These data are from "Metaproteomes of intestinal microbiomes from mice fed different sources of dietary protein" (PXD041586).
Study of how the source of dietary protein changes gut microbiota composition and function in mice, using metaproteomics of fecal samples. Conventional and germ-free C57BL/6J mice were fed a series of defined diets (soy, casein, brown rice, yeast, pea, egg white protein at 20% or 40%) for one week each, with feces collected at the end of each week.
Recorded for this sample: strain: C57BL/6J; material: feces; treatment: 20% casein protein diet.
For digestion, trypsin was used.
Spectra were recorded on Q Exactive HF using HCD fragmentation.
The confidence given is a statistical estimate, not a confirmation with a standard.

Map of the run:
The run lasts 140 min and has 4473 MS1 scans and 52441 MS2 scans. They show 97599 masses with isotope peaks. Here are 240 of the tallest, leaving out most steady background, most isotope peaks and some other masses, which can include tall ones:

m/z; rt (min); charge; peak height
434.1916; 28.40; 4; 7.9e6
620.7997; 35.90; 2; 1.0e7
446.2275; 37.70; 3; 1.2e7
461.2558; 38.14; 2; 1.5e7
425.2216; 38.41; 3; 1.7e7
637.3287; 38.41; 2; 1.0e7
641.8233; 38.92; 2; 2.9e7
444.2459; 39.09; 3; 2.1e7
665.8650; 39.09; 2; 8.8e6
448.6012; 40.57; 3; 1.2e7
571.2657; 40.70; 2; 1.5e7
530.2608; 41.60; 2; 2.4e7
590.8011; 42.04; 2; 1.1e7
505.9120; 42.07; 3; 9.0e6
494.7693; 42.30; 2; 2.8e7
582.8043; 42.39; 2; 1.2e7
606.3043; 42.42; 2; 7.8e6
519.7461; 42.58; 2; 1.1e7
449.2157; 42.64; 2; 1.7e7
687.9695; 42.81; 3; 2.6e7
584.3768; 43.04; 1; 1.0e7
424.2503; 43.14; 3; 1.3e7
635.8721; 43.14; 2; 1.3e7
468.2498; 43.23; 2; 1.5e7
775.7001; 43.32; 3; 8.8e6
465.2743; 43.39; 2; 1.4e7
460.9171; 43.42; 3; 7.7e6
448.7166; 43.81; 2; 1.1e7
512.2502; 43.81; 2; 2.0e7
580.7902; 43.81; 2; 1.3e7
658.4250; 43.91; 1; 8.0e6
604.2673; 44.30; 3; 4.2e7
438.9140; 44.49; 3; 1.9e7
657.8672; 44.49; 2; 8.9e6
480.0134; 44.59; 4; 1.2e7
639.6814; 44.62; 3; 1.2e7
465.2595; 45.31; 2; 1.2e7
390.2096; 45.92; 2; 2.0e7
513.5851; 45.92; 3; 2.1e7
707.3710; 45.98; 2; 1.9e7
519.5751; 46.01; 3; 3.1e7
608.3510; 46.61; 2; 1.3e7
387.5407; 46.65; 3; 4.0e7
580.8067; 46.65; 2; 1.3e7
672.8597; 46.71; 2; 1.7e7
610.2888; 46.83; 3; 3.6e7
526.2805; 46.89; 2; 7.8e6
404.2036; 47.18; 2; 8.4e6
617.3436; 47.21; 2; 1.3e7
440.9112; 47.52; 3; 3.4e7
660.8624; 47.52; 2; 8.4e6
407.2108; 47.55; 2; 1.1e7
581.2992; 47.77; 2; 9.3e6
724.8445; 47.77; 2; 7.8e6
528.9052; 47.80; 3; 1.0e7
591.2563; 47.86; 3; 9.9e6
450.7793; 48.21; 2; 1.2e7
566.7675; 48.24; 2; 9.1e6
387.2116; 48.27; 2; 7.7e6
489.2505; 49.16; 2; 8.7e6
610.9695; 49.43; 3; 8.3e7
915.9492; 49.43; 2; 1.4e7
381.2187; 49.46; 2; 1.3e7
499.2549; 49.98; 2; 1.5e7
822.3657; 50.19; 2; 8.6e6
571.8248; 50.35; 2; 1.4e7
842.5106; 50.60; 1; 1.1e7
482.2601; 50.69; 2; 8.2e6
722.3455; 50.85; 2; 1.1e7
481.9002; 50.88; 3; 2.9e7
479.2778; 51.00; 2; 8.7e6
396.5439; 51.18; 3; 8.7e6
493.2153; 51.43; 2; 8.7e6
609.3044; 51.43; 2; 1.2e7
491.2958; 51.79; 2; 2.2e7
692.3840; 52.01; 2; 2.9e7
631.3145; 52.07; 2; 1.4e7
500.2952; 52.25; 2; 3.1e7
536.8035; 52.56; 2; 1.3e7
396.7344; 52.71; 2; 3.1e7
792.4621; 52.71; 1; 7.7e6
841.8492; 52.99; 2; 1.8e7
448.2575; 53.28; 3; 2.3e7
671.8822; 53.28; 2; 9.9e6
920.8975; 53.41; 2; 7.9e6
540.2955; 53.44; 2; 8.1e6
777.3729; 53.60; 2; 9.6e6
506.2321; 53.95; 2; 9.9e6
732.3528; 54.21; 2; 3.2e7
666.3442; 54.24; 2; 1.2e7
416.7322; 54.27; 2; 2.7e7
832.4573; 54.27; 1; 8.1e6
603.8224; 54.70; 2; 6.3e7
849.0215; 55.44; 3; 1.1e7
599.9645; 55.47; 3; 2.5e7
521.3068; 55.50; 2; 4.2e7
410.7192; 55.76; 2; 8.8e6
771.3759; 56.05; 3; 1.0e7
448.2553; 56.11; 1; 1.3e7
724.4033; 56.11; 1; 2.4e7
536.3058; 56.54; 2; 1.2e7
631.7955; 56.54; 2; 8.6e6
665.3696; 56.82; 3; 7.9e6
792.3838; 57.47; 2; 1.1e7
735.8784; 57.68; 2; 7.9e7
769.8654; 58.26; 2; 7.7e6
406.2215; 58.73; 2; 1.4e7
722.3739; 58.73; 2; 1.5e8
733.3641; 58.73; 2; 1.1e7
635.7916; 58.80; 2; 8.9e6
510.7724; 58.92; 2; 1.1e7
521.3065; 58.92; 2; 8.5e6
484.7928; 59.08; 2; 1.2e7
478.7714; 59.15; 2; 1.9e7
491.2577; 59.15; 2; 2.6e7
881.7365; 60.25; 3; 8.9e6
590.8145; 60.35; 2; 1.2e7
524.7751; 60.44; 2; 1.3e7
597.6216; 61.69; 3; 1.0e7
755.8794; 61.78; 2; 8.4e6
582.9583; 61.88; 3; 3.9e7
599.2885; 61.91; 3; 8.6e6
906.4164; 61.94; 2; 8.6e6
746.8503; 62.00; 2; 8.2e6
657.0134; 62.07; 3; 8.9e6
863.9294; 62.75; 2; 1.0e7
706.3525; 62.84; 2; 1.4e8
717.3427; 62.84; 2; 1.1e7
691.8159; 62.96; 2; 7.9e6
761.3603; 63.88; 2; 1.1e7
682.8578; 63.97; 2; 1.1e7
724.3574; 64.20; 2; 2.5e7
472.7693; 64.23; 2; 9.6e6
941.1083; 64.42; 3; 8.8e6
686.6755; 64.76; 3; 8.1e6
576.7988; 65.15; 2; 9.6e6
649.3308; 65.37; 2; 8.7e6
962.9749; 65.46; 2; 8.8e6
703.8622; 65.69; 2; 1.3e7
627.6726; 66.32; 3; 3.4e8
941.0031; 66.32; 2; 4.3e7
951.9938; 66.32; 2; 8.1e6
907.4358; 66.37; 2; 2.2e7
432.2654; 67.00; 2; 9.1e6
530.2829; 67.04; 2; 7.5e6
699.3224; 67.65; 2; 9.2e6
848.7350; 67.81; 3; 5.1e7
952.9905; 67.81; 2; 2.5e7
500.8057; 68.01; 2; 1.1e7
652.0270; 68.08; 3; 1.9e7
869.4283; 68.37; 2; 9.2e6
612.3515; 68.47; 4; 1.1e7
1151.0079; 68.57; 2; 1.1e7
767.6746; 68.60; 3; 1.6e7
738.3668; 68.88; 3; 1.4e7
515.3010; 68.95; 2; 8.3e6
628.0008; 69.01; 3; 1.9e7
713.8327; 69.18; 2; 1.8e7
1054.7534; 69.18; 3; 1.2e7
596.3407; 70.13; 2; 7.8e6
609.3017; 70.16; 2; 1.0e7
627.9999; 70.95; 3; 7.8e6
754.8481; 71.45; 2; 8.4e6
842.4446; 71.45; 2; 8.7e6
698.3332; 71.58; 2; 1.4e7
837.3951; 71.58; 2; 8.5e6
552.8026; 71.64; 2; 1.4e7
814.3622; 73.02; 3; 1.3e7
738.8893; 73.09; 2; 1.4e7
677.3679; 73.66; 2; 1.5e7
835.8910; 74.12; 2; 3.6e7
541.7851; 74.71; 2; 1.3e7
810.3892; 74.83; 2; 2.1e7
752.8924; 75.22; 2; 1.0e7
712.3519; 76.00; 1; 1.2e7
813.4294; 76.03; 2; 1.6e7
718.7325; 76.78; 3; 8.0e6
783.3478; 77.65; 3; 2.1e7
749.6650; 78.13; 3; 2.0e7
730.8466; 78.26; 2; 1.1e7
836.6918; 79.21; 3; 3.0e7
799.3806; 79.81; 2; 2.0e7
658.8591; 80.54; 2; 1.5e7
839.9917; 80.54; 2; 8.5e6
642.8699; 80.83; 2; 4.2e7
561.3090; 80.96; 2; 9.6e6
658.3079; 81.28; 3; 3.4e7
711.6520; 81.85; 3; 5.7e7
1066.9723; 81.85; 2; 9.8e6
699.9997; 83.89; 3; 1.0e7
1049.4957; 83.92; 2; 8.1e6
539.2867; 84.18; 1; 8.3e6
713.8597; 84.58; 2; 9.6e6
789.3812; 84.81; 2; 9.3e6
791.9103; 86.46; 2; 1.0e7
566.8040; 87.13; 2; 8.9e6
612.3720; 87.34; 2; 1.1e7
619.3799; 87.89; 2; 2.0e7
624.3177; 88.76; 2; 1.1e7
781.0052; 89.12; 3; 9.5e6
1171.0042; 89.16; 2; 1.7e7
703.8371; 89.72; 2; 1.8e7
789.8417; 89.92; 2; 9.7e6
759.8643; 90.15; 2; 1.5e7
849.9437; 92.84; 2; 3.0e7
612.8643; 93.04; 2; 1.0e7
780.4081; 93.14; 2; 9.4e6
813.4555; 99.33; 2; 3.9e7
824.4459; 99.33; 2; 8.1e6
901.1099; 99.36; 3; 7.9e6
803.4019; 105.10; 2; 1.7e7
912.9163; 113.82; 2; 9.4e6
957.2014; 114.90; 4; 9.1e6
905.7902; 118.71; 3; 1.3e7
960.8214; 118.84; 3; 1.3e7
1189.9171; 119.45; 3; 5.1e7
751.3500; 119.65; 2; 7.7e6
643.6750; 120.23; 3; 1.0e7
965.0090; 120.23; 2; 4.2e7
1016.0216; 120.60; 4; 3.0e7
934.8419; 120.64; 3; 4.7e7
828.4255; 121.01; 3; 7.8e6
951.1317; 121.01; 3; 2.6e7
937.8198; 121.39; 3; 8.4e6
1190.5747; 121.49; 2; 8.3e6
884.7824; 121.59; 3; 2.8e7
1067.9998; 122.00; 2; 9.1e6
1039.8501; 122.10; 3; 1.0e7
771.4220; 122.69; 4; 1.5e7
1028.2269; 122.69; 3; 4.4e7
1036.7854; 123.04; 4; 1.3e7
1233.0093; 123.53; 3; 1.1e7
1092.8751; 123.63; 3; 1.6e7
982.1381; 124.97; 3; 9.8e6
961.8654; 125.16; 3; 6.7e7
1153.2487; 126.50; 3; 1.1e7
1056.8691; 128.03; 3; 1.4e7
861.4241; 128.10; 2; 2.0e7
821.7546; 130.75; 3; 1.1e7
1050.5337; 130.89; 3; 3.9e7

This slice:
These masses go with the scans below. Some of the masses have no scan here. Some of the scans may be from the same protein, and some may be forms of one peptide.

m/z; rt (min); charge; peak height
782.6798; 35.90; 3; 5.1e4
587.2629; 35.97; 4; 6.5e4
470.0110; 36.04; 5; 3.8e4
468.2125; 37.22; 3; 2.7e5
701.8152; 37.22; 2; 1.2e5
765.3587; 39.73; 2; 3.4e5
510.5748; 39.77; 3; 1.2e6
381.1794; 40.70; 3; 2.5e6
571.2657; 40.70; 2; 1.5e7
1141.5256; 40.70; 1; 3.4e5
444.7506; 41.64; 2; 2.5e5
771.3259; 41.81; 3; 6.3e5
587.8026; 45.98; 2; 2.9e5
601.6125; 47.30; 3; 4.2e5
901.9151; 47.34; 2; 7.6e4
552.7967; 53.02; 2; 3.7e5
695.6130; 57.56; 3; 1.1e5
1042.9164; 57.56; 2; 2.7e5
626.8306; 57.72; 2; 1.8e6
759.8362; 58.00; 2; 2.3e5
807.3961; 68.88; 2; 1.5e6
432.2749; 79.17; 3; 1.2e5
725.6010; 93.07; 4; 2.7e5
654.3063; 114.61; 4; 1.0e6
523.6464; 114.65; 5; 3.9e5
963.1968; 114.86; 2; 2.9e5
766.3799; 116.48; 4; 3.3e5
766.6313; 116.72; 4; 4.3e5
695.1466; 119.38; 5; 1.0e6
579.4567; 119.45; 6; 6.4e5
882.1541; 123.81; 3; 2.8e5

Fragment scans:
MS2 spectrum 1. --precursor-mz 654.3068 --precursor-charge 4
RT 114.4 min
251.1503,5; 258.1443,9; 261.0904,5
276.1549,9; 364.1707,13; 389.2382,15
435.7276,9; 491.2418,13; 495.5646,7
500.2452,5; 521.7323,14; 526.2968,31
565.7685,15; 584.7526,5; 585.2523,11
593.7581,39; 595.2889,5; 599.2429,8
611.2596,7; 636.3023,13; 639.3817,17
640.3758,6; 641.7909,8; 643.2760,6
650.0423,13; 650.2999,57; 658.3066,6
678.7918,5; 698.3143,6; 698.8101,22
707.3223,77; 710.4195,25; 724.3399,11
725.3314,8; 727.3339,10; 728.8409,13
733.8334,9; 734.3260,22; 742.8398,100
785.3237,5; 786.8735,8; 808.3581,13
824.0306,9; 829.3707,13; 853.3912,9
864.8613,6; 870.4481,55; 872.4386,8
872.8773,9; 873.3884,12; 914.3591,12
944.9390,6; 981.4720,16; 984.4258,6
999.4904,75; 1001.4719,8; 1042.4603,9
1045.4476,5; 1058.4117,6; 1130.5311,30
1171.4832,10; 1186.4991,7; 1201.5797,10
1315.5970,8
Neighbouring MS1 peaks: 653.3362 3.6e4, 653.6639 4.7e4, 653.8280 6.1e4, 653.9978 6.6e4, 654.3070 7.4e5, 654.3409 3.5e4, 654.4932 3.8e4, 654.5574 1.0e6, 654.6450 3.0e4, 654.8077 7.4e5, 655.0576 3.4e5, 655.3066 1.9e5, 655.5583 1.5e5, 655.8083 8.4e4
Fragment matches: 276.1549 (y(2)); 389.2382 (y(3)); 526.2968 (y(4)); 639.3817 (y(5)); 710.4195 (y(6)); 870.4481 (y(7)); 435.7276 (y(7) 2+); 999.4904 (y(8)); 500.2452 (y(8) 2+); 1130.5311 (y(9)); 565.7685 (y(9) 2+); 1315.5970 (y(11)); 658.3066 (y(11) 2+); 786.8735 (y(14) 2+); 829.3707 (y(21) 3+); 727.3339 (b(6)); 364.1707 (b(6) 2+); 1042.4603 (b(8)); 521.7323 (b(8) 2+); 1186.4991 (b(10)); 593.7581 (b(10) 2+); 650.2999 (b(11) 2+); 707.3223 (b(12) 2+); 742.8398 (b(13) 2+); 495.5646 (b(13) 3+); 808.3581 (b(14) 2+); 872.8773 (b(15) 2+); 258.1443 (y(2)-H2O); 981.4720 (y(8)-H2O); 491.2418 (y(8)-H2O 2+); 584.7526 (b(10)-H2O 2+); 641.7909 (b(11)-NH3 2+); 698.3143 (b(12)-H2O 2+); 698.8101 (b(12)-NH3 2+); 733.8334 (b(13)-H2O 2+); 734.3260 (b(13)-NH3 2+); 650.0423 (prec-NH3 4+); 251.1503 (internal-LH); 261.0904 (internal-ME); 599.2429 (internal-PDRDD); 785.3237 (internal-PDRDDW)
Likeliest peptide: KPDRDDWESGLNAMEC[Carbamidomethyl]ALHLEK [0.99]
Source protein: Ferritin heavy chain (Fth1, P09528, Mus musculus)

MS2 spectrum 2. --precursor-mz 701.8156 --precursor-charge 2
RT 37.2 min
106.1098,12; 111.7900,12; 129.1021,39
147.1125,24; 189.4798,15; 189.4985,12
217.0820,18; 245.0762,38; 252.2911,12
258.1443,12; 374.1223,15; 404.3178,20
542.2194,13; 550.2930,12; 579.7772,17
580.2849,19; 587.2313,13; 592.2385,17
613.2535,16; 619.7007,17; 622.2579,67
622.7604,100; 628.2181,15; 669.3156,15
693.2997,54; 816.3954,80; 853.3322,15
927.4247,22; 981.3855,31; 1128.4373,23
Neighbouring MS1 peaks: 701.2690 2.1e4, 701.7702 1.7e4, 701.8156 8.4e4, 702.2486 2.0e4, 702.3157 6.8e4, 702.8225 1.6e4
Fragment matches: 147.1125 (y(1)); 550.2930 (y(4)); 816.3954 (y(6)); 579.7772 (y(9) 2+); 245.0762 (b(2)); 374.1223 (b(3)); 587.2313 (b(5)); 853.3322 (b(7)); 981.3855 (b(8)); 1128.4373 (b(9)); 129.1021 (y(1)-H2O); 258.1443 (y(2)-NH3); 217.0820 (a(2)); 693.2997 (prec-NH3 2+)
Likeliest peptide: DEENVHEQFQK [0.99]
Source protein: Squamous cell carcinoma antigen 2 (Scca2, Q9Z2G2, Mus musculus)

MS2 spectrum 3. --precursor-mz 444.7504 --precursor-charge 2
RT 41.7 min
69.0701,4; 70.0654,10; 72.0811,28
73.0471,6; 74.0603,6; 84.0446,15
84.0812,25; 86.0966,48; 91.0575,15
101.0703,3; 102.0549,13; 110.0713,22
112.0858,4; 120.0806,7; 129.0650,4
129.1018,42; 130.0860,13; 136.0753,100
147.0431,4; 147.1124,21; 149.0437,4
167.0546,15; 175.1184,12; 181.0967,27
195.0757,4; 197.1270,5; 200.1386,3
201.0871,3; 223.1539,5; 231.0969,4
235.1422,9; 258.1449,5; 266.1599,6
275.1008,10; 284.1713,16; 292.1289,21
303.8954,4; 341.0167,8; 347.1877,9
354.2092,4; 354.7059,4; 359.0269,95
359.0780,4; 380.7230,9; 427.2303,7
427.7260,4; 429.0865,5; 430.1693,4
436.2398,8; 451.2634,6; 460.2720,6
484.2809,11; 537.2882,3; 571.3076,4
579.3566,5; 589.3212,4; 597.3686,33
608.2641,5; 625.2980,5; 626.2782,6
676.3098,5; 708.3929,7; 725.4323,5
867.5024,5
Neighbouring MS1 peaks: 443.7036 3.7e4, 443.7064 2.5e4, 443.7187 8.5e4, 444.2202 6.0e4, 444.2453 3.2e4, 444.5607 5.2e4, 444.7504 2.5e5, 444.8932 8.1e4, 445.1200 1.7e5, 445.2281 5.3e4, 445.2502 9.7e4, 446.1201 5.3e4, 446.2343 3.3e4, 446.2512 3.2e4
Fragment matches: 147.1124 (y(1)); 284.1713 (y(2)); 484.2809 (y(4)); 597.3686 (y(5)); 725.4323 (y(6)); 292.1289 (b(2)); 129.1018 (y(1)-H2O); 130.0860 (y(1)-NH3); 266.1599 (y(2)-H2O); 579.3566 (y(5)-H2O); 708.3929 (y(6)-NH3); 354.2092 (y(6)-H2O 2+); 354.7059 (y(6)-NH3 2+); 275.1008 (b(2)-NH3); 436.2398 (prec-NH3 2+); 451.2634 (internal-LSIH); 84.0446 (imm(Q-NH3)); 84.0812 (imm(K-NH3)); 86.0966 (imm(L/I)); 101.0703 (imm(Q)); 110.0713 (imm(H)); 136.0753 (imm(Y))
Likeliest peptide: YQLSIHK [0.85]; or another sequence or form [0.15]
Source protein: Sodium/potassium-transporting ATPase subunit alpha-1 (Atp1a1, Q8VDN2, Mus musculus)

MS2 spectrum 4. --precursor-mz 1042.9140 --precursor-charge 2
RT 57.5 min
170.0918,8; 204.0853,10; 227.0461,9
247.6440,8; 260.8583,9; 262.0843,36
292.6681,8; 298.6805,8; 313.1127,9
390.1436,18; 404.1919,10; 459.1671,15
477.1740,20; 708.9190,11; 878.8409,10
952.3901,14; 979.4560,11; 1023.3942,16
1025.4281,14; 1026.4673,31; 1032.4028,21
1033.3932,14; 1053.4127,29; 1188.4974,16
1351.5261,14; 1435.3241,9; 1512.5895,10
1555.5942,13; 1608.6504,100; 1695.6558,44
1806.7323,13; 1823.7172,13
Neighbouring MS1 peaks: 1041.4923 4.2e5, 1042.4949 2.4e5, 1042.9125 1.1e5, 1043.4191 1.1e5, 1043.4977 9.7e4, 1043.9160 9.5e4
Fragment matches: 1032.4028 (y(10)); 1188.4974 (y(11)); 1608.6504 (y(14)); 1695.6558 (y(15)); 1823.7172 (y(16)); 262.0843 (b(2)); 390.1436 (b(3)); 477.1740 (b(4)); 1053.4127 (b(8)); 1555.5942 (b(13)); 878.8409 (b(16) 2+); 952.3901 (b(17) 2+); 1806.7323 (y(16)-NH3); 459.1671 (b(4)-H2O); 1025.4281 (a(8))
Likeliest peptide: TC[Carbamidomethyl]QSPC[Carbamidomethyl]YRPSC[Carbamidomethyl]GTGSGFY [0.90]
Source protein: Keratin-associated protein (Krtap13-1, Q8K198, Mus musculus) (or a close relative), a common contaminant

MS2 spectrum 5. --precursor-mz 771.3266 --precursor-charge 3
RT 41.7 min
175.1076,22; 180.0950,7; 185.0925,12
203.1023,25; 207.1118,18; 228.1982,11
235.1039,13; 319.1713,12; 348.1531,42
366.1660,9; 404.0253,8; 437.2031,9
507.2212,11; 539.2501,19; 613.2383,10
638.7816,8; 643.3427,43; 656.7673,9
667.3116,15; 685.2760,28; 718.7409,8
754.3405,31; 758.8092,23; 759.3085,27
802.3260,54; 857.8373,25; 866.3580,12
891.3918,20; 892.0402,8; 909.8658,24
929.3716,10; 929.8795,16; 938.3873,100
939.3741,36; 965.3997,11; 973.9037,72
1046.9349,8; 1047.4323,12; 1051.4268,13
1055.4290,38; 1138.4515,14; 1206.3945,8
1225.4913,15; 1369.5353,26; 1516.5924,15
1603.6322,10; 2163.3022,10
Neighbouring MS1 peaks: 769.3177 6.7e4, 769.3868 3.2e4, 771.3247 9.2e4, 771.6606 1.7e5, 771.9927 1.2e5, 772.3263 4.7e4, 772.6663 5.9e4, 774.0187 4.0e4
Fragment matches: 319.1713 (y(3)); 539.2501 (y(5)); 667.3116 (y(6)); 754.3405 (y(7)); 891.3918 (y(8)); 1051.4268 (y(9)); 1138.4515 (y(10)); 1225.4913 (y(11)); 613.2383 (y(11) 2+); 656.7673 (y(12) 2+); 1369.5353 (y(13)); 685.2760 (y(13) 2+); 1516.5924 (y(14)); 758.8092 (y(14) 2+); 1603.6322 (y(15)); 802.3260 (y(15) 2+); 866.3580 (y(16) 2+); 909.8658 (y(17) 2+); 938.3873 (y(18) 2+); 973.9037 (y(19) 2+); 1055.4290 (y(20) 2+); 203.1023 (b(2)); 366.1660 (b(3)); 437.2031 (b(4)); 857.8373 (y(16)-NH3 2+); 929.3716 (y(18)-H2O 2+); 929.8795 (y(18)-NH3 2+); 965.3997 (y(19)-NH3 2+); 1046.9349 (y(20)-NH3 2+); 185.0925 (b(2)-H2O); 348.1531 (b(3)-H2O); 175.1076 (a(2)); 207.1118 (internal-YA-CO); 235.1039 (internal-YA); 759.3085 (y(14) 2+ iso1); 1047.4323 (y(20)-NH3 2+ iso1)
Likeliest peptide: TTYAGSQSFGSSSC[Carbamidomethyl]HSQGYGSR [0.99]
Source protein: Keratin-associated protein (Krtap13-1, Q8K198, Mus musculus) (or a close relative), a common contaminant

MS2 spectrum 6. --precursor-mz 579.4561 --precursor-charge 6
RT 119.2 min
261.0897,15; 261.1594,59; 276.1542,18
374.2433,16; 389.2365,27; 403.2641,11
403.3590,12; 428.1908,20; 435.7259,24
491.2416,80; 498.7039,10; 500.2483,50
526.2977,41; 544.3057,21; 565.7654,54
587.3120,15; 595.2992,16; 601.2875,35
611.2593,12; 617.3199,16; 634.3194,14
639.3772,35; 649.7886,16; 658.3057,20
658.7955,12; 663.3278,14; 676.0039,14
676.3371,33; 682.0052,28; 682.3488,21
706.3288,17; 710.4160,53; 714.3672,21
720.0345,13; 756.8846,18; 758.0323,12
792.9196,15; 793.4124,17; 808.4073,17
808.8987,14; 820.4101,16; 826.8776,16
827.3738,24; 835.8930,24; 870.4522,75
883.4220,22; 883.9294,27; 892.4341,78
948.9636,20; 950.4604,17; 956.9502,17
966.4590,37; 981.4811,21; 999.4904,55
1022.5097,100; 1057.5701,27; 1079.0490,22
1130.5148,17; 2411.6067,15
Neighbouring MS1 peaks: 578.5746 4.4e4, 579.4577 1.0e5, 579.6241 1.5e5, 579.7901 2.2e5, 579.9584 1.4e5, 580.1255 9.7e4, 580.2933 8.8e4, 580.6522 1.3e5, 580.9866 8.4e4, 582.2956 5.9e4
Against scan 1, this peptide measures about 857.49 Da heavier. Recurring here: scan 1's y(6), y(7), y(7) 2+, y(8), y(8) 2+, y(9), y(9) 2+ and y(11) 2+. Shifted by that mass, divided by the ion's charge: that scan's b(6) 2+ to 792.9196 (b(13) 2+ here), b(10) 2+ to 1022.5097 (b(17) 2+ here), b(11) 2+ to 1079.0490 (b(18) 2+ here).
Fragment matches: 276.1542 (y(2)); 389.2365 (y(3)); 526.2977 (y(4)); 639.3772 (y(5)); 710.4160 (y(6)); 870.4522 (y(7)); 435.7259 (y(7) 2+); 999.4904 (y(8)); 500.2483 (y(8) 2+); 1130.5148 (y(9)); 565.7654 (y(9) 2+); 601.2875 (y(10) 2+); 658.3057 (y(11) 2+); 261.1594 (b(2)); 374.2433 (b(3)); 617.3199 (b(5)); 792.9196 (b(13) 2+); 1022.5097 (b(17) 2+); 682.0052 (b(17) 3+); 1079.0490 (b(18) 2+); 981.4811 (y(8)-H2O); 491.2416 (y(8)-H2O 2+); 649.7886 (y(11)-NH3 2+); 706.3288 (y(12)-NH3 2+); 261.0897 (internal-ME)
Likeliest peptide: IFLQDIKKPDRDDWESGLNAMEC[Carbamidomethyl]ALHLEK [0.99]
Source protein: Ferritin heavy chain (Fth1, P09528, Mus musculus)

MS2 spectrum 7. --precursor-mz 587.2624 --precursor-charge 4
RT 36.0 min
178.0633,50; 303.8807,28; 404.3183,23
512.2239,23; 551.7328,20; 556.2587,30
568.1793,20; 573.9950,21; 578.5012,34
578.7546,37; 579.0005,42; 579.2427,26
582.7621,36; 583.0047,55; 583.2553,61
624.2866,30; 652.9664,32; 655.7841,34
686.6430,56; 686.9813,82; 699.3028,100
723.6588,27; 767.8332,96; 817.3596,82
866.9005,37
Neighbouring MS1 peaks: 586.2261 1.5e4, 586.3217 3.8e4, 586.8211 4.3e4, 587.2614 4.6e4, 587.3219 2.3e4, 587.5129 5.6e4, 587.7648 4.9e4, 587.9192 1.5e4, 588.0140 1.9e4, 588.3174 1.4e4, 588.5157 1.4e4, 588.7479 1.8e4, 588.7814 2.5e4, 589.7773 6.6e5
Fragment matches: 655.7841 (y(10) 2+); 699.3028 (y(11) 2+); 767.8332 (y(12) 2+); 512.2239 (y(12) 3+); 817.3596 (y(13) 2+); 866.9005 (y(14) 2+); 652.9664 (y(16) 3+); 686.6430 (y(17) 3+); 582.7621 (prec-H2O 4+); 583.0047 (prec-NH3 4+); 583.2553 (prec-NH3 4+ iso1); 686.9813 (y(17) 3+ iso1)
Likeliest peptide: C[Carbamidomethyl]QTSHVVHSSC[Carbamidomethyl]QRPC[Carbamidomethyl]YSPR [0.90]
Source protein: Keratin-associated protein (Krtap13-1, Q8K198, Mus musculus) (or a close relative), a common contaminant

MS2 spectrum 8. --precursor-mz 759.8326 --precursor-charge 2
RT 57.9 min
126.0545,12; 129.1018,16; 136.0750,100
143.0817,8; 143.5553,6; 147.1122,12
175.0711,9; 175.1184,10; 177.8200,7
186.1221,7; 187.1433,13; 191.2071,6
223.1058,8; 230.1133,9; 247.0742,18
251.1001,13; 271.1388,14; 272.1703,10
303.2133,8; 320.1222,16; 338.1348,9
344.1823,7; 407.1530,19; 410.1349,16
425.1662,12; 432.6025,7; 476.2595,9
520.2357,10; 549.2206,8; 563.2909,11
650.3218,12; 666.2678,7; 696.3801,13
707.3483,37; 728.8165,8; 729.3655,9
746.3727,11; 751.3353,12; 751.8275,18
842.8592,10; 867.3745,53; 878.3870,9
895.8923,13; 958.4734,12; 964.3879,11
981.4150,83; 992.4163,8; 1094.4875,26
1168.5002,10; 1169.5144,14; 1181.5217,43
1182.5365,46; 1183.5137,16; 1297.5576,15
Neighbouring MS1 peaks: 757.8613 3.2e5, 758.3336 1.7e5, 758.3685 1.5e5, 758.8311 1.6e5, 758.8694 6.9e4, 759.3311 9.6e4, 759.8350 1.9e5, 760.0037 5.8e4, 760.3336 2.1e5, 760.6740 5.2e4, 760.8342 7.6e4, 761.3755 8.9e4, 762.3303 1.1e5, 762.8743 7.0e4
Fragment matches: 272.1703 (y(2)); 476.2595 (y(4)); 563.2909 (y(5)); 650.3218 (y(6)); 707.3483 (y(7)); 867.3745 (y(8)); 981.4150 (y(9)); 1094.4875 (y(10)); 1181.5217 (y(11)); 175.0711 (b(2)); 338.1348 (b(3)); 425.1662 (b(4)); 964.3879 (y(9)-NH3); 320.1222 (b(3)-H2O); 407.1530 (b(4)-H2O); 520.2357 (b(5)-H2O); 223.1058 (internal-SY-CO); 251.1001 (internal-SY); 136.0750 (imm(Y))
Likeliest peptide: SSYSLNC[Carbamidomethyl]GSSGFRP [0.99]
Source protein: Keratin-associated protein (Krtap13-1, Q8K198, Mus musculus) (or a close relative), a common contaminant

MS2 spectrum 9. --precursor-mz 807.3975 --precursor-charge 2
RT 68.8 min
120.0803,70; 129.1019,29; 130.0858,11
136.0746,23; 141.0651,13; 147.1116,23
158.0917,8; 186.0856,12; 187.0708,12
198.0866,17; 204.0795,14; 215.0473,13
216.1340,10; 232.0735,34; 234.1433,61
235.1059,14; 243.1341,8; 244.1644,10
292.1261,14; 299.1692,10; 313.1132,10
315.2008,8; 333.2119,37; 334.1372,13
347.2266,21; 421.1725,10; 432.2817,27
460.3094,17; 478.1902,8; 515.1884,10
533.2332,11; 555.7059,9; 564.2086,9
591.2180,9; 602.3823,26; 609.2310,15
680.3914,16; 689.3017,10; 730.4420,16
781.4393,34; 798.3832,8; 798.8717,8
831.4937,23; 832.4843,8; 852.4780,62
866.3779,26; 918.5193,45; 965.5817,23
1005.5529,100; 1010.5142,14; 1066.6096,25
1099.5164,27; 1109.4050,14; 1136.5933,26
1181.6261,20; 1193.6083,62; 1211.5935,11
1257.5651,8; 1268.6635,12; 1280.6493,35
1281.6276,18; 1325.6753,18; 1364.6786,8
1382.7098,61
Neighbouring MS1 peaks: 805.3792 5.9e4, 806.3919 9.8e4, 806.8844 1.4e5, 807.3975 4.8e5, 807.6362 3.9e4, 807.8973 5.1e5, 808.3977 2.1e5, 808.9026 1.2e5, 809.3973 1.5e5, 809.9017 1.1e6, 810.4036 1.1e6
Fragment matches: 147.1116 (y(1)); 234.1433 (y(2)); 333.2119 (y(3)); 432.2817 (y(4)); 602.3823 (y(6)); 730.4420 (y(7)); 831.4937 (y(8)); 918.5193 (y(9)); 1005.5529 (y(10)); 1136.5933 (y(11)); 1193.6083 (y(12)); 1280.6493 (y(13)); 187.0708 (b(2)); 334.1372 (b(3)); 421.1725 (b(4)); 478.1902 (b(5)); 609.2310 (b(6)); 129.1019 (y(1)-H2O); 130.0858 (y(1)-NH3); 216.1340 (y(2)-H2O); 315.2008 (y(3)-H2O); 591.2180 (b(6)-H2O); 798.3832 (prec-H2O 2+); 798.8717 (prec-NH3 2+); 158.0917 (internal-QG-CO); 186.0856 (internal-QG); 235.1059 (internal-FS); 292.1261 (internal-FSG); 299.1692 (internal-QGL); 120.0803 (imm(F))
Likeliest peptide: ADFSGMSSTQGLVVSK [0.99]
Source protein: Squamous cell carcinoma antigen 2 (Scca2, Q9Z2G2, Mus musculus)

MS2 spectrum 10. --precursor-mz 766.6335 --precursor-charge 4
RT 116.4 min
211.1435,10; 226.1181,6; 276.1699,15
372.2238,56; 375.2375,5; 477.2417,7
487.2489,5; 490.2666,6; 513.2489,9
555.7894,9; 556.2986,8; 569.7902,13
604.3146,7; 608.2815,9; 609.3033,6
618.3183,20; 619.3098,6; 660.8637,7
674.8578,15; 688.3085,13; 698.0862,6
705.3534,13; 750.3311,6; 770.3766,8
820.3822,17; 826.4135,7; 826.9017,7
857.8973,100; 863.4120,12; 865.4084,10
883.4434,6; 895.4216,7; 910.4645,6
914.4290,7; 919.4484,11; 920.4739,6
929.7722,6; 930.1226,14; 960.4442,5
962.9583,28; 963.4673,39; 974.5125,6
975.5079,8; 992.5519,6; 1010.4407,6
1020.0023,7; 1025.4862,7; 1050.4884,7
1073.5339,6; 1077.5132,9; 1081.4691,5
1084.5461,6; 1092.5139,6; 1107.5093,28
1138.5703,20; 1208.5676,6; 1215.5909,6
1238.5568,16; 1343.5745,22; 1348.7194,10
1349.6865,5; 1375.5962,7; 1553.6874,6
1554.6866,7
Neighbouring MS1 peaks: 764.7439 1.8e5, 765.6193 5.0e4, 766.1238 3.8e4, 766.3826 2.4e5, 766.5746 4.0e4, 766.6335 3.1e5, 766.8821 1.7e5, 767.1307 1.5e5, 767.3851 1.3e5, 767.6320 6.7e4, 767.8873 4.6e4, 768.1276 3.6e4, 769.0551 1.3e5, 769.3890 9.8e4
Fragment matches: 372.2238 (y(3)); 487.2489 (y(4)); 705.3534 (y(6)); 820.3822 (y(7)); 919.4484 (y(8)); 1050.4884 (y(9)); 1107.5093 (y(10)); 1238.5568 (y(11)); 1375.5962 (y(12)); 688.3085 (y(12) 2+); 857.8973 (y(15) 2+); 914.4290 (y(16) 2+); 962.9583 (y(17) 2+); 929.7722 (y(24) 3+); 276.1699 (b(2)); 375.2375 (b(3)); 490.2666 (b(4)); 619.3098 (b(5)); 910.4645 (b(7)); 1025.4862 (b(8)); 513.2489 (b(8) 2+); 1138.5703 (b(9)); 569.7902 (b(9) 2+); 618.3183 (b(10) 2+); 1348.7194 (b(11)); 674.8578 (b(11) 2+); 930.1226 (b(24) 3+); 609.3033 (b(10)-H2O 2+); 211.1435 (internal-LP); 226.1181 (internal-PQ); 477.2417 (internal-PLEH); 608.2815 (internal-PLEHM); 963.4673 (y(17) 2+ iso1)
Likeliest peptide: FKVDEKYDLPIPLEHMGMVDAFDPQK via the M+1 peak [0.99]
Source protein: Squamous cell carcinoma antigen 2 (Scca2, Q9Z2G2, Mus musculus)

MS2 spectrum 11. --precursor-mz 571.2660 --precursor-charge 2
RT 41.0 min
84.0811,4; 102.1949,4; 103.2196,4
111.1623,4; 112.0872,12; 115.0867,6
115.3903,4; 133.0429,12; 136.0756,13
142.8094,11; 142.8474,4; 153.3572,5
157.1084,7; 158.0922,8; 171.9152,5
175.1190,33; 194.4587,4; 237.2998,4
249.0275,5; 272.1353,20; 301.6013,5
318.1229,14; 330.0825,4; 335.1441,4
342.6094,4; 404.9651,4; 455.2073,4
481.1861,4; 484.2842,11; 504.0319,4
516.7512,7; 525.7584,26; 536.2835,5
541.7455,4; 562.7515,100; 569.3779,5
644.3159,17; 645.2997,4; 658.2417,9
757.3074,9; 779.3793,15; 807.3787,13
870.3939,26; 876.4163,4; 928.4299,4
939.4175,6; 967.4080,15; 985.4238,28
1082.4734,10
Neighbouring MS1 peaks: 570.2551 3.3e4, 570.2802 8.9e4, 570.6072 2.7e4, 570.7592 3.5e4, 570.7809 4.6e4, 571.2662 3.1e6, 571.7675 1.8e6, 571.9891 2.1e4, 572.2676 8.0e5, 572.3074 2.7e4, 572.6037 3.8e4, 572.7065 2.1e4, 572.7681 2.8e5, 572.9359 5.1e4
Fragment matches: 175.1190 (y(1)); 335.1441 (y(2)); 658.2417 (y(4)); 757.3074 (y(5)); 870.3939 (y(6)); 985.4238 (y(7)); 272.1353 (b(2)); 484.2842 (b(4)); 644.3159 (b(5)); 807.3787 (b(6)); 967.4080 (b(7)); 157.1084 (y(1)-H2O); 158.0922 (y(1)-NH3); 318.1229 (y(2)-NH3); 481.1861 (y(3)-NH3); 779.3793 (a(6)); 939.4175 (a(7)); 562.7515 (prec-NH3 2+); 112.0872 (imm(R-NH3)); 133.0429 (imm(C(cam))); 136.0756 (imm(Y))
Likeliest peptide: RDLVC[Carbamidomethyl]YC[Carbamidomethyl]R [0.99]
Source protein: Alpha-defensin 1 (Defa1, P11477, Mus musculus) (or a close relative)

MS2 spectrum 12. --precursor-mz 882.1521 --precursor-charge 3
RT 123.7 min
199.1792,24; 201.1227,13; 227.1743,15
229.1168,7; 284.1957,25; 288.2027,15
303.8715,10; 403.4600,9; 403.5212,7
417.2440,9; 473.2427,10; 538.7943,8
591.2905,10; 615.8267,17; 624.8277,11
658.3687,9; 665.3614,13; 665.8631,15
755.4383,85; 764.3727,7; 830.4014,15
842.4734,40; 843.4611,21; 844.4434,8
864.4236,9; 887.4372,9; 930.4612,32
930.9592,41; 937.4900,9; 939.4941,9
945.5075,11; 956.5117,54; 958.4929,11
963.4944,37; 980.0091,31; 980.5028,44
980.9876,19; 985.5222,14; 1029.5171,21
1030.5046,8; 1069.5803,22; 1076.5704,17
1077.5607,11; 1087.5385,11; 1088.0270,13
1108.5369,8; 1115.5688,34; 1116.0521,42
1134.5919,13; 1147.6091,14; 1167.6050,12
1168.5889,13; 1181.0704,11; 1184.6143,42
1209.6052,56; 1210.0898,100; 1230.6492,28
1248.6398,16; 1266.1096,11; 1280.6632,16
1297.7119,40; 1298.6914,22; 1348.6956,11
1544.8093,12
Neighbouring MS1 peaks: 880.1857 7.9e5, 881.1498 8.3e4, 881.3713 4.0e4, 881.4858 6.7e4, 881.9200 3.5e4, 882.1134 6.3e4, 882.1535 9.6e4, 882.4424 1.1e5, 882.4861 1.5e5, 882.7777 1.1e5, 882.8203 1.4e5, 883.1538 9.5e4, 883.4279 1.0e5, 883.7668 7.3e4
Fragment matches: 288.2027 (y(2)); 417.2440 (y(3)); 755.4383 (y(7)); 842.4734 (y(8)); 956.5117 (y(9)); 1069.5803 (y(10)); 1184.6143 (y(11)); 1297.7119 (y(12)); 864.4236 (b(8)); 963.4944 (b(9)); 1076.5704 (b(10)); 538.7943 (b(10) 2+); 1147.6091 (b(11)); 624.8277 (b(12) 2+); 945.5075 (b(18) 2+); 939.4941 (y(9)-NH3); 1167.6050 (y(11)-NH3); 1280.6632 (y(12)-NH3); 473.2427 (b(9)-H2O 2+); 1230.6492 (b(12)-H2O); 615.8267 (b(12)-H2O 2+); 665.3614 (b(13)-H2O 2+); 665.8631 (b(13)-NH3 2+); 985.5222 (b(19)-NH3 2+); 201.1227 (internal-TV); 229.1168 (internal-LD); 284.1957 (internal-VLA)
Likeliest peptide: KLDAMGFTVLATVLDLNSPGALELR [0.99]
Source protein: 11-beta-hydroxysteroid dehydrogenase type 2 (Hsd11b2, P51661, Mus musculus)

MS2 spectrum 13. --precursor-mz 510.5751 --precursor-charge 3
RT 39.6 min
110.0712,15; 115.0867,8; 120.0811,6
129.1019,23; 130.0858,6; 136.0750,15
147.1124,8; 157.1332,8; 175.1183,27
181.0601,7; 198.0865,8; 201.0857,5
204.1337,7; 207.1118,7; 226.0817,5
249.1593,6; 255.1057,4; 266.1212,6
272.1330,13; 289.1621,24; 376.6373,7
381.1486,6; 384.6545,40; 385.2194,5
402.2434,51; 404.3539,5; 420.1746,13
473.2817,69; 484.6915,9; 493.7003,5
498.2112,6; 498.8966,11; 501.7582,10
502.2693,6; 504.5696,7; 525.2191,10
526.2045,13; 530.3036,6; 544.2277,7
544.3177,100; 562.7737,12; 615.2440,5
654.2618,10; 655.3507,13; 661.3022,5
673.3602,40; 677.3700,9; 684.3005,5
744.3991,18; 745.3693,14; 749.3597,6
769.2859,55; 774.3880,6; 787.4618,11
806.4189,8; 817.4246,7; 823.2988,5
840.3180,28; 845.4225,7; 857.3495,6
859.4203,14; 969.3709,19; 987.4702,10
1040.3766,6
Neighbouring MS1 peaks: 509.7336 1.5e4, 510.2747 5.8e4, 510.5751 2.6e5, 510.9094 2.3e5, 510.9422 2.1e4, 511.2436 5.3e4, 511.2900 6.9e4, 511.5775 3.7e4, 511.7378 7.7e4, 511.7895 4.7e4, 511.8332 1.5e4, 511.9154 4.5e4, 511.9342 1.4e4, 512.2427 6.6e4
Fragment matches: 175.1183 (y(1)); 289.1621 (y(2)); 402.2434 (y(3)); 473.2817 (y(4)); 544.3177 (y(5)); 673.3602 (y(6)); 744.3991 (y(7)); 859.4203 (y(8)); 562.7737 (y(10) 2+); 857.3495 (b(7)); 493.7003 (b(8) 2+); 272.1330 (y(2)-NH3); 385.2194 (y(3)-NH3); 655.3507 (y(6)-H2O); 226.0817 (b(2)-NH3); 525.2191 (b(4)-H2O); 526.2045 (b(4)-NH3); 654.2618 (b(5)-NH3); 769.2859 (b(6)-NH3); 384.6545 (b(6)-H2O 2+); 840.3180 (b(7)-NH3); 420.1746 (b(7)-H2O 2+); 969.3709 (b(8)-NH3); 484.6915 (b(8)-H2O 2+); 504.5696 (prec-H2O 3+); 201.0857 (internal-AE); 266.1212 (internal-HQ); 381.1486 (internal-HQD); 110.0712 (imm(H)); 136.0750 (imm(Y))
Likeliest peptide: QNYHQDAEAAINR [0.99]
Source protein: Ferritin heavy chain (Fth1, P09528, Mus musculus)

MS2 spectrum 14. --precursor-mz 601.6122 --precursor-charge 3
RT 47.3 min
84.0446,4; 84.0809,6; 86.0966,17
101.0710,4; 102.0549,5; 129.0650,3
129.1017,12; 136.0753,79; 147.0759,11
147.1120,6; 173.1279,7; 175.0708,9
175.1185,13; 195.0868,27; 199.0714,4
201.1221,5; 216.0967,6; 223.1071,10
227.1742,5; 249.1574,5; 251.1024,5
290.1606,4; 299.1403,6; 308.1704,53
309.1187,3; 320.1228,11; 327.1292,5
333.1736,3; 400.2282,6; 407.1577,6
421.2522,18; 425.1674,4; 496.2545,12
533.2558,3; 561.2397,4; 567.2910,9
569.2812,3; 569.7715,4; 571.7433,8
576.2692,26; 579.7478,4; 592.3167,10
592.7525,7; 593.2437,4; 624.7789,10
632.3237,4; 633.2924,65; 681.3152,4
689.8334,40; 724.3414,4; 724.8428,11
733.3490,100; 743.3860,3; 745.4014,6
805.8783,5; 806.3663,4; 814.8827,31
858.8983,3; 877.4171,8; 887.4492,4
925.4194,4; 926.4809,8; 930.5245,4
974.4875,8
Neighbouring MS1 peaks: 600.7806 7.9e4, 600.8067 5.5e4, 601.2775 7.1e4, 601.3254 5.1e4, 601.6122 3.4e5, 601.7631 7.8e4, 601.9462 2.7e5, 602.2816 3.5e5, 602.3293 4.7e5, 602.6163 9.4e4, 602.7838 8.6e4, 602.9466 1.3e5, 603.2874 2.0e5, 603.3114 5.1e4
Fragment matches: 175.1185 (y(1)); 400.2282 (y(3)); 496.2545 (y(9) 2+); 576.2692 (y(10) 2+); 633.2924 (y(11) 2+); 689.8334 (y(12) 2+); 733.3490 (y(13) 2+); 814.8827 (y(14) 2+); 175.0708 (b(2)); 425.1674 (b(4)); 743.3860 (y(6)-NH3); 624.7789 (y(11)-NH3 2+); 681.3152 (y(12)-NH3 2+); 724.3414 (y(13)-H2O 2+); 724.8428 (y(13)-NH3 2+); 805.8783 (y(14)-H2O 2+); 806.3663 (y(14)-NH3 2+); 320.1228 (b(3)-H2O); 407.1577 (b(4)-H2O); 147.0759 (a(2)); 173.1279 (internal-SL-CO); 201.1221 (internal-SL); 223.1071 (internal-SY-CO); 251.1024 (internal-SY); 84.0446 (imm(Q-NH3)); 86.0966 (imm(L/I)); 101.0710 (imm(Q)); 136.0753 (imm(Y))
Likeliest peptide: SSYSLNC[Carbamidomethyl]GSSGFRPQR [0.99]
Source protein: Keratin-associated protein (Krtap13-1, Q8K198, Mus musculus) (or a close relative), a common contaminant

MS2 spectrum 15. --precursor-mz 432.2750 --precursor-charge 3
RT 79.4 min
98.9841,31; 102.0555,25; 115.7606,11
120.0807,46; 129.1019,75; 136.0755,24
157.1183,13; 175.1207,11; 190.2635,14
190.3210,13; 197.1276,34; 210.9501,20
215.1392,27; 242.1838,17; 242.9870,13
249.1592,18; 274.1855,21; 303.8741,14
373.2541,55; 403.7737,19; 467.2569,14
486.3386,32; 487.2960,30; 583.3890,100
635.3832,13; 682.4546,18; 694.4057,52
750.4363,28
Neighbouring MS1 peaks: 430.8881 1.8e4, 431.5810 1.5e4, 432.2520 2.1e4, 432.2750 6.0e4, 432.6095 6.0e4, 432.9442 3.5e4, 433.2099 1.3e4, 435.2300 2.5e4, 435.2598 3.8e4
Fragment matches: 175.1207 (y(1)); 274.1855 (y(2)); 373.2541 (y(3)); 486.3386 (y(4)); 583.3890 (y(5)); 694.4057 (b(6)-H2O); 102.0555 (imm(E))
Likeliest peptide: DLEIKIPIVVR [0.65]; or ELELKVPLVVR [0.25]
The fragments do not clearly separate these candidates.

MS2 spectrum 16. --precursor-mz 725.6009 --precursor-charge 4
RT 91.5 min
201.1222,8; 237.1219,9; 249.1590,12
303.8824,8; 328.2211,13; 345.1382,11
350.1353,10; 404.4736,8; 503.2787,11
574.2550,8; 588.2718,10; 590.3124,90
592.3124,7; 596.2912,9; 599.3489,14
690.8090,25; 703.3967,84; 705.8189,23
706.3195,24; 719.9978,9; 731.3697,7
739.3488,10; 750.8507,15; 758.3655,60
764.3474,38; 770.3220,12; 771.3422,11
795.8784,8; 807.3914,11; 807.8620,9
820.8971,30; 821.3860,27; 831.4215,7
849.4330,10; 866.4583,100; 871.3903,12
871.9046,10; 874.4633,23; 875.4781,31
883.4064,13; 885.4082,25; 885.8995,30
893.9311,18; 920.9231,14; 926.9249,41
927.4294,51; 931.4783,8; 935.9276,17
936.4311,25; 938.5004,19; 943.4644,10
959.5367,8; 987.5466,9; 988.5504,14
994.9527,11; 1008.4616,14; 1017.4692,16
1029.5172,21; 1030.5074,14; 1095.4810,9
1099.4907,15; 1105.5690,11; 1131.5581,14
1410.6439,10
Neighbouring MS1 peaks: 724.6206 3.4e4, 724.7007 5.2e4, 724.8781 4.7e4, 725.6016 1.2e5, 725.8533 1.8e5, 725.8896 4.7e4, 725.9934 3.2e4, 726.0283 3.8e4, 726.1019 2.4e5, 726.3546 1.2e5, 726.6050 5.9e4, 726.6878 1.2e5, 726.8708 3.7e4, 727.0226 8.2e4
Fragment matches: 503.2787 (y(4)); 590.3124 (y(5)); 703.3967 (y(6)); 866.4583 (y(7)); 1029.5172 (y(8)); 758.3655 (b(7)); 1105.5690 (b(10)); 690.8090 (b(12) 2+); 764.3474 (b(13) 2+); 820.8971 (b(14) 2+); 885.4082 (b(15) 2+); 935.9276 (b(16) 2+); 1017.4692 (b(17) 2+); 849.4330 (y(7)-NH3); 926.9249 (b(16)-H2O 2+); 927.4294 (b(16)-NH3 2+); 1008.4616 (b(17)-H2O 2+); 201.1222 (internal-LS); 345.1382 (internal-SEQ); 770.3220 (internal-PHLC[Carbamidomethyl]DF); 936.4311 (b(16) 2+ iso1)
Likeliest peptide: LATDKNDPHLC[Carbamidomethyl]DFIETYYLSEQVK [0.90]
Source protein: Ferritin heavy chain (Fth1, P09528, Mus musculus)

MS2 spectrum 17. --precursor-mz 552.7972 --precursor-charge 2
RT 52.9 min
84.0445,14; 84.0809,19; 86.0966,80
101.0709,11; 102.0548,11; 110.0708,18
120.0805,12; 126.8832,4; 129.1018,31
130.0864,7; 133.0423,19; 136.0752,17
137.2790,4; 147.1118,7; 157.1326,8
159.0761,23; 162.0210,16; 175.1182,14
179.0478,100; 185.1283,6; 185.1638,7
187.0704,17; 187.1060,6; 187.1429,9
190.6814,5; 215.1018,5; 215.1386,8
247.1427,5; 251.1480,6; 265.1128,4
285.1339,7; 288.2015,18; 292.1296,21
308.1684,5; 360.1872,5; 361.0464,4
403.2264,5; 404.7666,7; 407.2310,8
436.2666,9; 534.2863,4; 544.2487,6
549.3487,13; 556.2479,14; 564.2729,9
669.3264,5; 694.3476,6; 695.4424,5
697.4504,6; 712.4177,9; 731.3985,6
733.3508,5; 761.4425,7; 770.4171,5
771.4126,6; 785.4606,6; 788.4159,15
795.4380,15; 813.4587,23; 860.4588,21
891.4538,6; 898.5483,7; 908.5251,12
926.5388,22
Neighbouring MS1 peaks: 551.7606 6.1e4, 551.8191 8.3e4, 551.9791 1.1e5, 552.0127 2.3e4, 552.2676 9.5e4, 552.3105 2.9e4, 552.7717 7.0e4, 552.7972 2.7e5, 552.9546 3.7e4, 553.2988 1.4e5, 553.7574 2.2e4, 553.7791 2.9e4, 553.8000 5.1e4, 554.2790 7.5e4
Fragment matches: 179.0478 (y(1)); 292.1296 (y(2)); 556.2479 (y(4)); 669.3264 (y(5)); 436.2666 (b(4)); 549.3487 (b(5)); 712.4177 (b(6)); 813.4587 (b(7)); 407.2310 (b(7) 2+); 926.5388 (b(8)); 795.4380 (b(7)-H2O); 908.5251 (b(8)-H2O); 785.4606 (a(7)); 898.5483 (a(8)); 187.1429 (internal-TL-CO); 215.1386 (internal-TL); 251.1480 (internal-HL); 308.1684 (internal-GHL); 84.0809 (imm(K-NH3)); 86.0966 (imm(L/I)); 110.0708 (imm(H)); 133.0423 (imm(C(cam))); 136.0752 (imm(Y))
Likeliest peptide: KGHLLYTLC[Carbamidomethyl] [0.50]; or KGHLIYTLC[Carbamidomethyl] [0.50]
The sequence fits with Ile and with Leu.
Source protein: Alpha-defensin 1 (Defa1, P11477, Mus musculus) (or a close relative)

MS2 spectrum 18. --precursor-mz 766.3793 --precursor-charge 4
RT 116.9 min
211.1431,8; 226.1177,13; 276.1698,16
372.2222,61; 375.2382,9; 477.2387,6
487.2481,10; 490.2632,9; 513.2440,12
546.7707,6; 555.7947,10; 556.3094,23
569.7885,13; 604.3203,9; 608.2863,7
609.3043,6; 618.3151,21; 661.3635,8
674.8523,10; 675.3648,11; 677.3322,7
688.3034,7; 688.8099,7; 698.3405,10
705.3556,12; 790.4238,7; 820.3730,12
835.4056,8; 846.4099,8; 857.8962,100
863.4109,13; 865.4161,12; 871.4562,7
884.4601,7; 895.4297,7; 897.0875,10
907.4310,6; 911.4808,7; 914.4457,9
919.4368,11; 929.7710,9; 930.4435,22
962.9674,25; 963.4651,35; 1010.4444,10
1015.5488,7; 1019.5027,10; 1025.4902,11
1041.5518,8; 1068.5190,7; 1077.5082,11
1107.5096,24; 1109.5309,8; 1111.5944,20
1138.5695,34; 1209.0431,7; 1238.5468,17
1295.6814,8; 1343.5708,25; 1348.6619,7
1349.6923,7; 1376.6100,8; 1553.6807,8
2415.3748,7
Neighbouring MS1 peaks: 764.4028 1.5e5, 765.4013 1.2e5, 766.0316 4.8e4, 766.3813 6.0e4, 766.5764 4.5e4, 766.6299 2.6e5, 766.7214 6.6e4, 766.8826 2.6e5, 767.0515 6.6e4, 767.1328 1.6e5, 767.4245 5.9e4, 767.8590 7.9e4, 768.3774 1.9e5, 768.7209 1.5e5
Fragment matches: 372.2222 (y(3)); 487.2481 (y(4)); 705.3556 (y(6)); 820.3730 (y(7)); 919.4368 (y(8)); 1107.5096 (y(10)); 1238.5468 (y(11)); 688.3034 (y(12) 2+); 857.8962 (y(15) 2+); 914.4457 (y(16) 2+); 962.9674 (y(17) 2+); 1019.5027 (y(18) 2+); 929.7710 (y(24) 3+); 276.1698 (b(2)); 375.2382 (b(3)); 490.2632 (b(4)); 1025.4902 (b(8)); 513.2440 (b(8) 2+); 1138.5695 (b(9)); 569.7885 (b(9) 2+); 618.3151 (b(10) 2+); 674.8523 (b(11) 2+); 1068.5190 (y(19)-NH3 2+); 609.3043 (b(10)-H2O 2+); 211.1431 (internal-LP); 226.1177 (internal-PQ); 608.2863 (internal-PLEHM); 688.8099 (y(12) 2+ iso1); 963.4651 (y(17) 2+ iso1)
Likeliest peptide: FKVDEKYDLPIPLEHMGMVDAFDPQK [0.99]
Source protein: Squamous cell carcinoma antigen 2 (Scca2, Q9Z2G2, Mus musculus)

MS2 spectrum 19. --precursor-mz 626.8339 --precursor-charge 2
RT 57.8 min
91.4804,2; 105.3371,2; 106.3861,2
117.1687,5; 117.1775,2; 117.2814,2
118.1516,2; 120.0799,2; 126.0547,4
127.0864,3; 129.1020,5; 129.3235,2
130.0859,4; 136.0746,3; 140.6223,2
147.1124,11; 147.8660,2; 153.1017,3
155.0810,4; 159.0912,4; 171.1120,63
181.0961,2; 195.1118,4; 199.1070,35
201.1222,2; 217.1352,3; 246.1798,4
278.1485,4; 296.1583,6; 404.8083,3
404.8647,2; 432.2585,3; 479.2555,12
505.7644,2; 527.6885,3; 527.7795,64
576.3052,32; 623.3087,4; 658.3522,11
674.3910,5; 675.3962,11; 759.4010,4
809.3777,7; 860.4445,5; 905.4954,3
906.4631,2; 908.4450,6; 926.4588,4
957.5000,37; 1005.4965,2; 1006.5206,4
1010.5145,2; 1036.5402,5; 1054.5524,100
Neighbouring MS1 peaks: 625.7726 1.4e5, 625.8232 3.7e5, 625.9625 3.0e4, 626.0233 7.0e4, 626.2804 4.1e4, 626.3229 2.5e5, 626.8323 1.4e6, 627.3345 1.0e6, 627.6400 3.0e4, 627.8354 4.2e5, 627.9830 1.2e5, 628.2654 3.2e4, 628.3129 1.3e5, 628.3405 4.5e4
Fragment matches: 147.1124 (y(1)); 246.1798 (y(2)); 432.2585 (y(3)); 658.3522 (y(5)); 759.4010 (y(6)); 860.4445 (y(7)); 957.5000 (y(8)); 479.2555 (y(8) 2+); 1054.5524 (y(9)); 527.7795 (y(9) 2+); 576.3052 (y(10) 2+); 199.1070 (b(2)); 296.1583 (b(3)); 129.1020 (y(1)-H2O); 130.0859 (y(1)-NH3); 1036.5402 (y(9)-H2O); 181.0961 (b(2)-H2O); 278.1485 (b(3)-H2O); 171.1120 (a(2)); 195.1118 (internal-PP); 159.0912 (imm(W))
Likeliest peptide: TPPPTTPEWVK [0.99]
Source protein: Sodium/potassium-transporting ATPase subunit alpha-1 (Atp1a1, Q8VDN2, Mus musculus) (or a close relative)

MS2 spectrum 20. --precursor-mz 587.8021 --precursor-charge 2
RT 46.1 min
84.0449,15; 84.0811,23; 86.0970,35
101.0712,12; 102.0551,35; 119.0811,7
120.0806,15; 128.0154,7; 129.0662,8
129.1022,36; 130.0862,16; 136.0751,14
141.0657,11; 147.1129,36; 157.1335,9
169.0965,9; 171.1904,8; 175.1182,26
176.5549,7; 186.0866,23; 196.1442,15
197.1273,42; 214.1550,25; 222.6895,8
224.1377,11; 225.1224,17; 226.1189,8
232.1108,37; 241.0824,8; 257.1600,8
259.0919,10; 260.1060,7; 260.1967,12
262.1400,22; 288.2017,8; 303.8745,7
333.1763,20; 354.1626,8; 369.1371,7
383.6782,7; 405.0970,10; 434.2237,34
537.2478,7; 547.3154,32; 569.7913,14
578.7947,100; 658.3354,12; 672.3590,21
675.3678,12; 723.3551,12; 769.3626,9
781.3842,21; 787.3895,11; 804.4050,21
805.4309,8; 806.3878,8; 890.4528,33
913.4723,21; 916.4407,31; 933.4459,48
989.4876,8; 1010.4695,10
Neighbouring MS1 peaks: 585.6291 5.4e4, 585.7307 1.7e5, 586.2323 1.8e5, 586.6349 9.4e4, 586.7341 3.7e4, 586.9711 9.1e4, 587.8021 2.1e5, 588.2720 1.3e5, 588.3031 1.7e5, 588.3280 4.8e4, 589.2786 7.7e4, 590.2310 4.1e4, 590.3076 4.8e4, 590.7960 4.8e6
Fragment matches: 147.1129 (y(1)); 262.1400 (y(2)); 333.1763 (y(3)); 434.2237 (y(4)); 547.3154 (y(5)); 675.3678 (y(6)); 804.4050 (y(7)); 933.4459 (y(8)); 913.4723 (b(8)); 129.1022 (y(1)-H2O); 130.0862 (y(1)-NH3); 658.3354 (y(6)-NH3); 787.3895 (y(7)-NH3); 916.4407 (y(8)-NH3); 224.1377 (b(2)-H2O); 225.1224 (b(2)-NH3); 354.1626 (b(3)-NH3); 723.3551 (b(6)-H2O); 1010.4695 (b(9)-H2O); 101.0712 (a(1)); 214.1550 (a(2)); 578.7947 (prec-H2O 2+); 241.0824 (internal-EE-H2O); 259.0919 (internal-EE); 84.0449 (imm(E-H2O)); 84.0811 (imm(K-NH3)); 86.0970 (imm(L/I)); 102.0551 (imm(E))
Likeliest peptide: QLEEQLTADK [0.99]
Source protein: Squamous cell carcinoma antigen 2 (Scca2, Q9Z2G2, Mus musculus)

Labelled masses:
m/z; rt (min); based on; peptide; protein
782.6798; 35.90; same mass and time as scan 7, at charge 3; C[Carbamidomethyl]QTSHVVHSSC[Carbamidomethyl]QRPC[Carbamidomethyl]YSPR; Krtap13-1 (or a close relative), a contaminant
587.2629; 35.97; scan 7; C[Carbamidomethyl]QTSHVVHSSC[Carbamidomethyl]QRPC[Carbamidomethyl]YSPR; Krtap13-1 (or a close relative), a contaminant
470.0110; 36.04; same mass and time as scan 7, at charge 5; C[Carbamidomethyl]QTSHVVHSSC[Carbamidomethyl]QRPC[Carbamidomethyl]YSPR; Krtap13-1 (or a close relative), a contaminant
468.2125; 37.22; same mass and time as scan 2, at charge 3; DEENVHEQFQK; Scca2
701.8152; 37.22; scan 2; DEENVHEQFQK; Scca2
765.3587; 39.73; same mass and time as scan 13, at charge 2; QNYHQDAEAAINR; Fth1
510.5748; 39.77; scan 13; QNYHQDAEAAINR; Fth1
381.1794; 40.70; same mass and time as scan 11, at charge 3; RDLVC[Carbamidomethyl]YC[Carbamidomethyl]R; Defa1 (or a close relative)
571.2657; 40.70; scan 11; RDLVC[Carbamidomethyl]YC[Carbamidomethyl]R; Defa1 (or a close relative)
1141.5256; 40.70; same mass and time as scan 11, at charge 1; RDLVC[Carbamidomethyl]YC[Carbamidomethyl]R; Defa1 (or a close relative)
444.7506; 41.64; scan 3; YQLSIHK; Atp1a1
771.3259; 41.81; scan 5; TTYAGSQSFGSSSC[Carbamidomethyl]HSQGYGSR; Krtap13-1 (or a close relative), a contaminant
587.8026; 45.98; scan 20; QLEEQLTADK; Scca2
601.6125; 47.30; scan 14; SSYSLNC[Carbamidomethyl]GSSGFRPQR; Krtap13-1 (or a close relative), a contaminant
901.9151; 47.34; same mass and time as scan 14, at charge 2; SSYSLNC[Carbamidomethyl]GSSGFRPQR; Krtap13-1 (or a close relative), a contaminant
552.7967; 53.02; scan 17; KGHLLYTLC[Carbamidomethyl] (I or L uncertain); Defa1 (or a close relative)
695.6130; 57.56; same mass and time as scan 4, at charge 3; TC[Carbamidomethyl]QSPC[Carbamidomethyl]YRPSC[Carbamidomethyl]GTGSGFY; Krtap13-1 (or a close relative), a contaminant
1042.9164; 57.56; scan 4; TC[Carbamidomethyl]QSPC[Carbamidomethyl]YRPSC[Carbamidomethyl]GTGSGFY; Krtap13-1 (or a close relative), a contaminant
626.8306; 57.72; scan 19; TPPPTTPEWVK; Atp1a1 (or a close relative)
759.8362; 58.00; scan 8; SSYSLNC[Carbamidomethyl]GSSGFRP; Krtap13-1 (or a close relative), a contaminant
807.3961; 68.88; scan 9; ADFSGMSSTQGLVVSK; Scca2
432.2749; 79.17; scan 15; DLEIKIPIVVR (uncertain); -
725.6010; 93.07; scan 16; LATDKNDPHLC[Carbamidomethyl]DFIETYYLSEQVK; Fth1
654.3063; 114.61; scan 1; KPDRDDWESGLNAMEC[Carbamidomethyl]ALHLEK; Fth1
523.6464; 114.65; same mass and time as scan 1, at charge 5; KPDRDDWESGLNAMEC[Carbamidomethyl]ALHLEK; Fth1
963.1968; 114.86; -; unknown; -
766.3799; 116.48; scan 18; FKVDEKYDLPIPLEHMGMVDAFDPQK; Scca2
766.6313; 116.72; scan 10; FKVDEKYDLPIPLEHMGMVDAFDPQK via the M+1 peak; Scca2
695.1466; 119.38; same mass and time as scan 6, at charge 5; IFLQDIKKPDRDDWESGLNAMEC[Carbamidomethyl]ALHLEK; Fth1
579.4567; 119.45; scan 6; IFLQDIKKPDRDDWESGLNAMEC[Carbamidomethyl]ALHLEK; Fth1
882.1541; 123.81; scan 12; KLDAMGFTVLATVLDLNSPGALELR; Hsd11b2

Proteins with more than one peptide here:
- Scans 1, 6, 13 and 16: 4 peptides of Ferritin heavy chain (Fth1, P09528, Mus musculus). These scans cover residues 11-23, 81-109 and 121-144 of its 182 residues.
- Scans 2, 9, 10, 18 and 20: 4 peptides of Squamous cell carcinoma antigen 2 (Scca2, Q9Z2G2, Mus musculus). These scans cover residues 75-85, 254-263 and 285-326 of its 388 residues.
- Scans 3 and 19: 2 peptides of Sodium/potassium-transporting ATPase subunit alpha-1 (Atp1a1, Q8VDN2, Mus musculus). These scans cover residues 81-91 and 488-494 of its 1023 residues. 1 of the peptides could also come from a close relative.
- Scans 4, 5, 7, 8 and 14: 5 peptides of Keratin-associated protein (Krtap13-1, Q8K198, Mus musculus), a common contaminant. These scans cover residues 66-84, 94-131 and 151-168 of its 168 residues.
- Scans 11 and 17: 2 peptides of Alpha-defensin 1 (Defa1, P11477, Mus musculus). These scans cover residues 60-67 and 83-91 of its 93 residues. Each could also come from a close relative.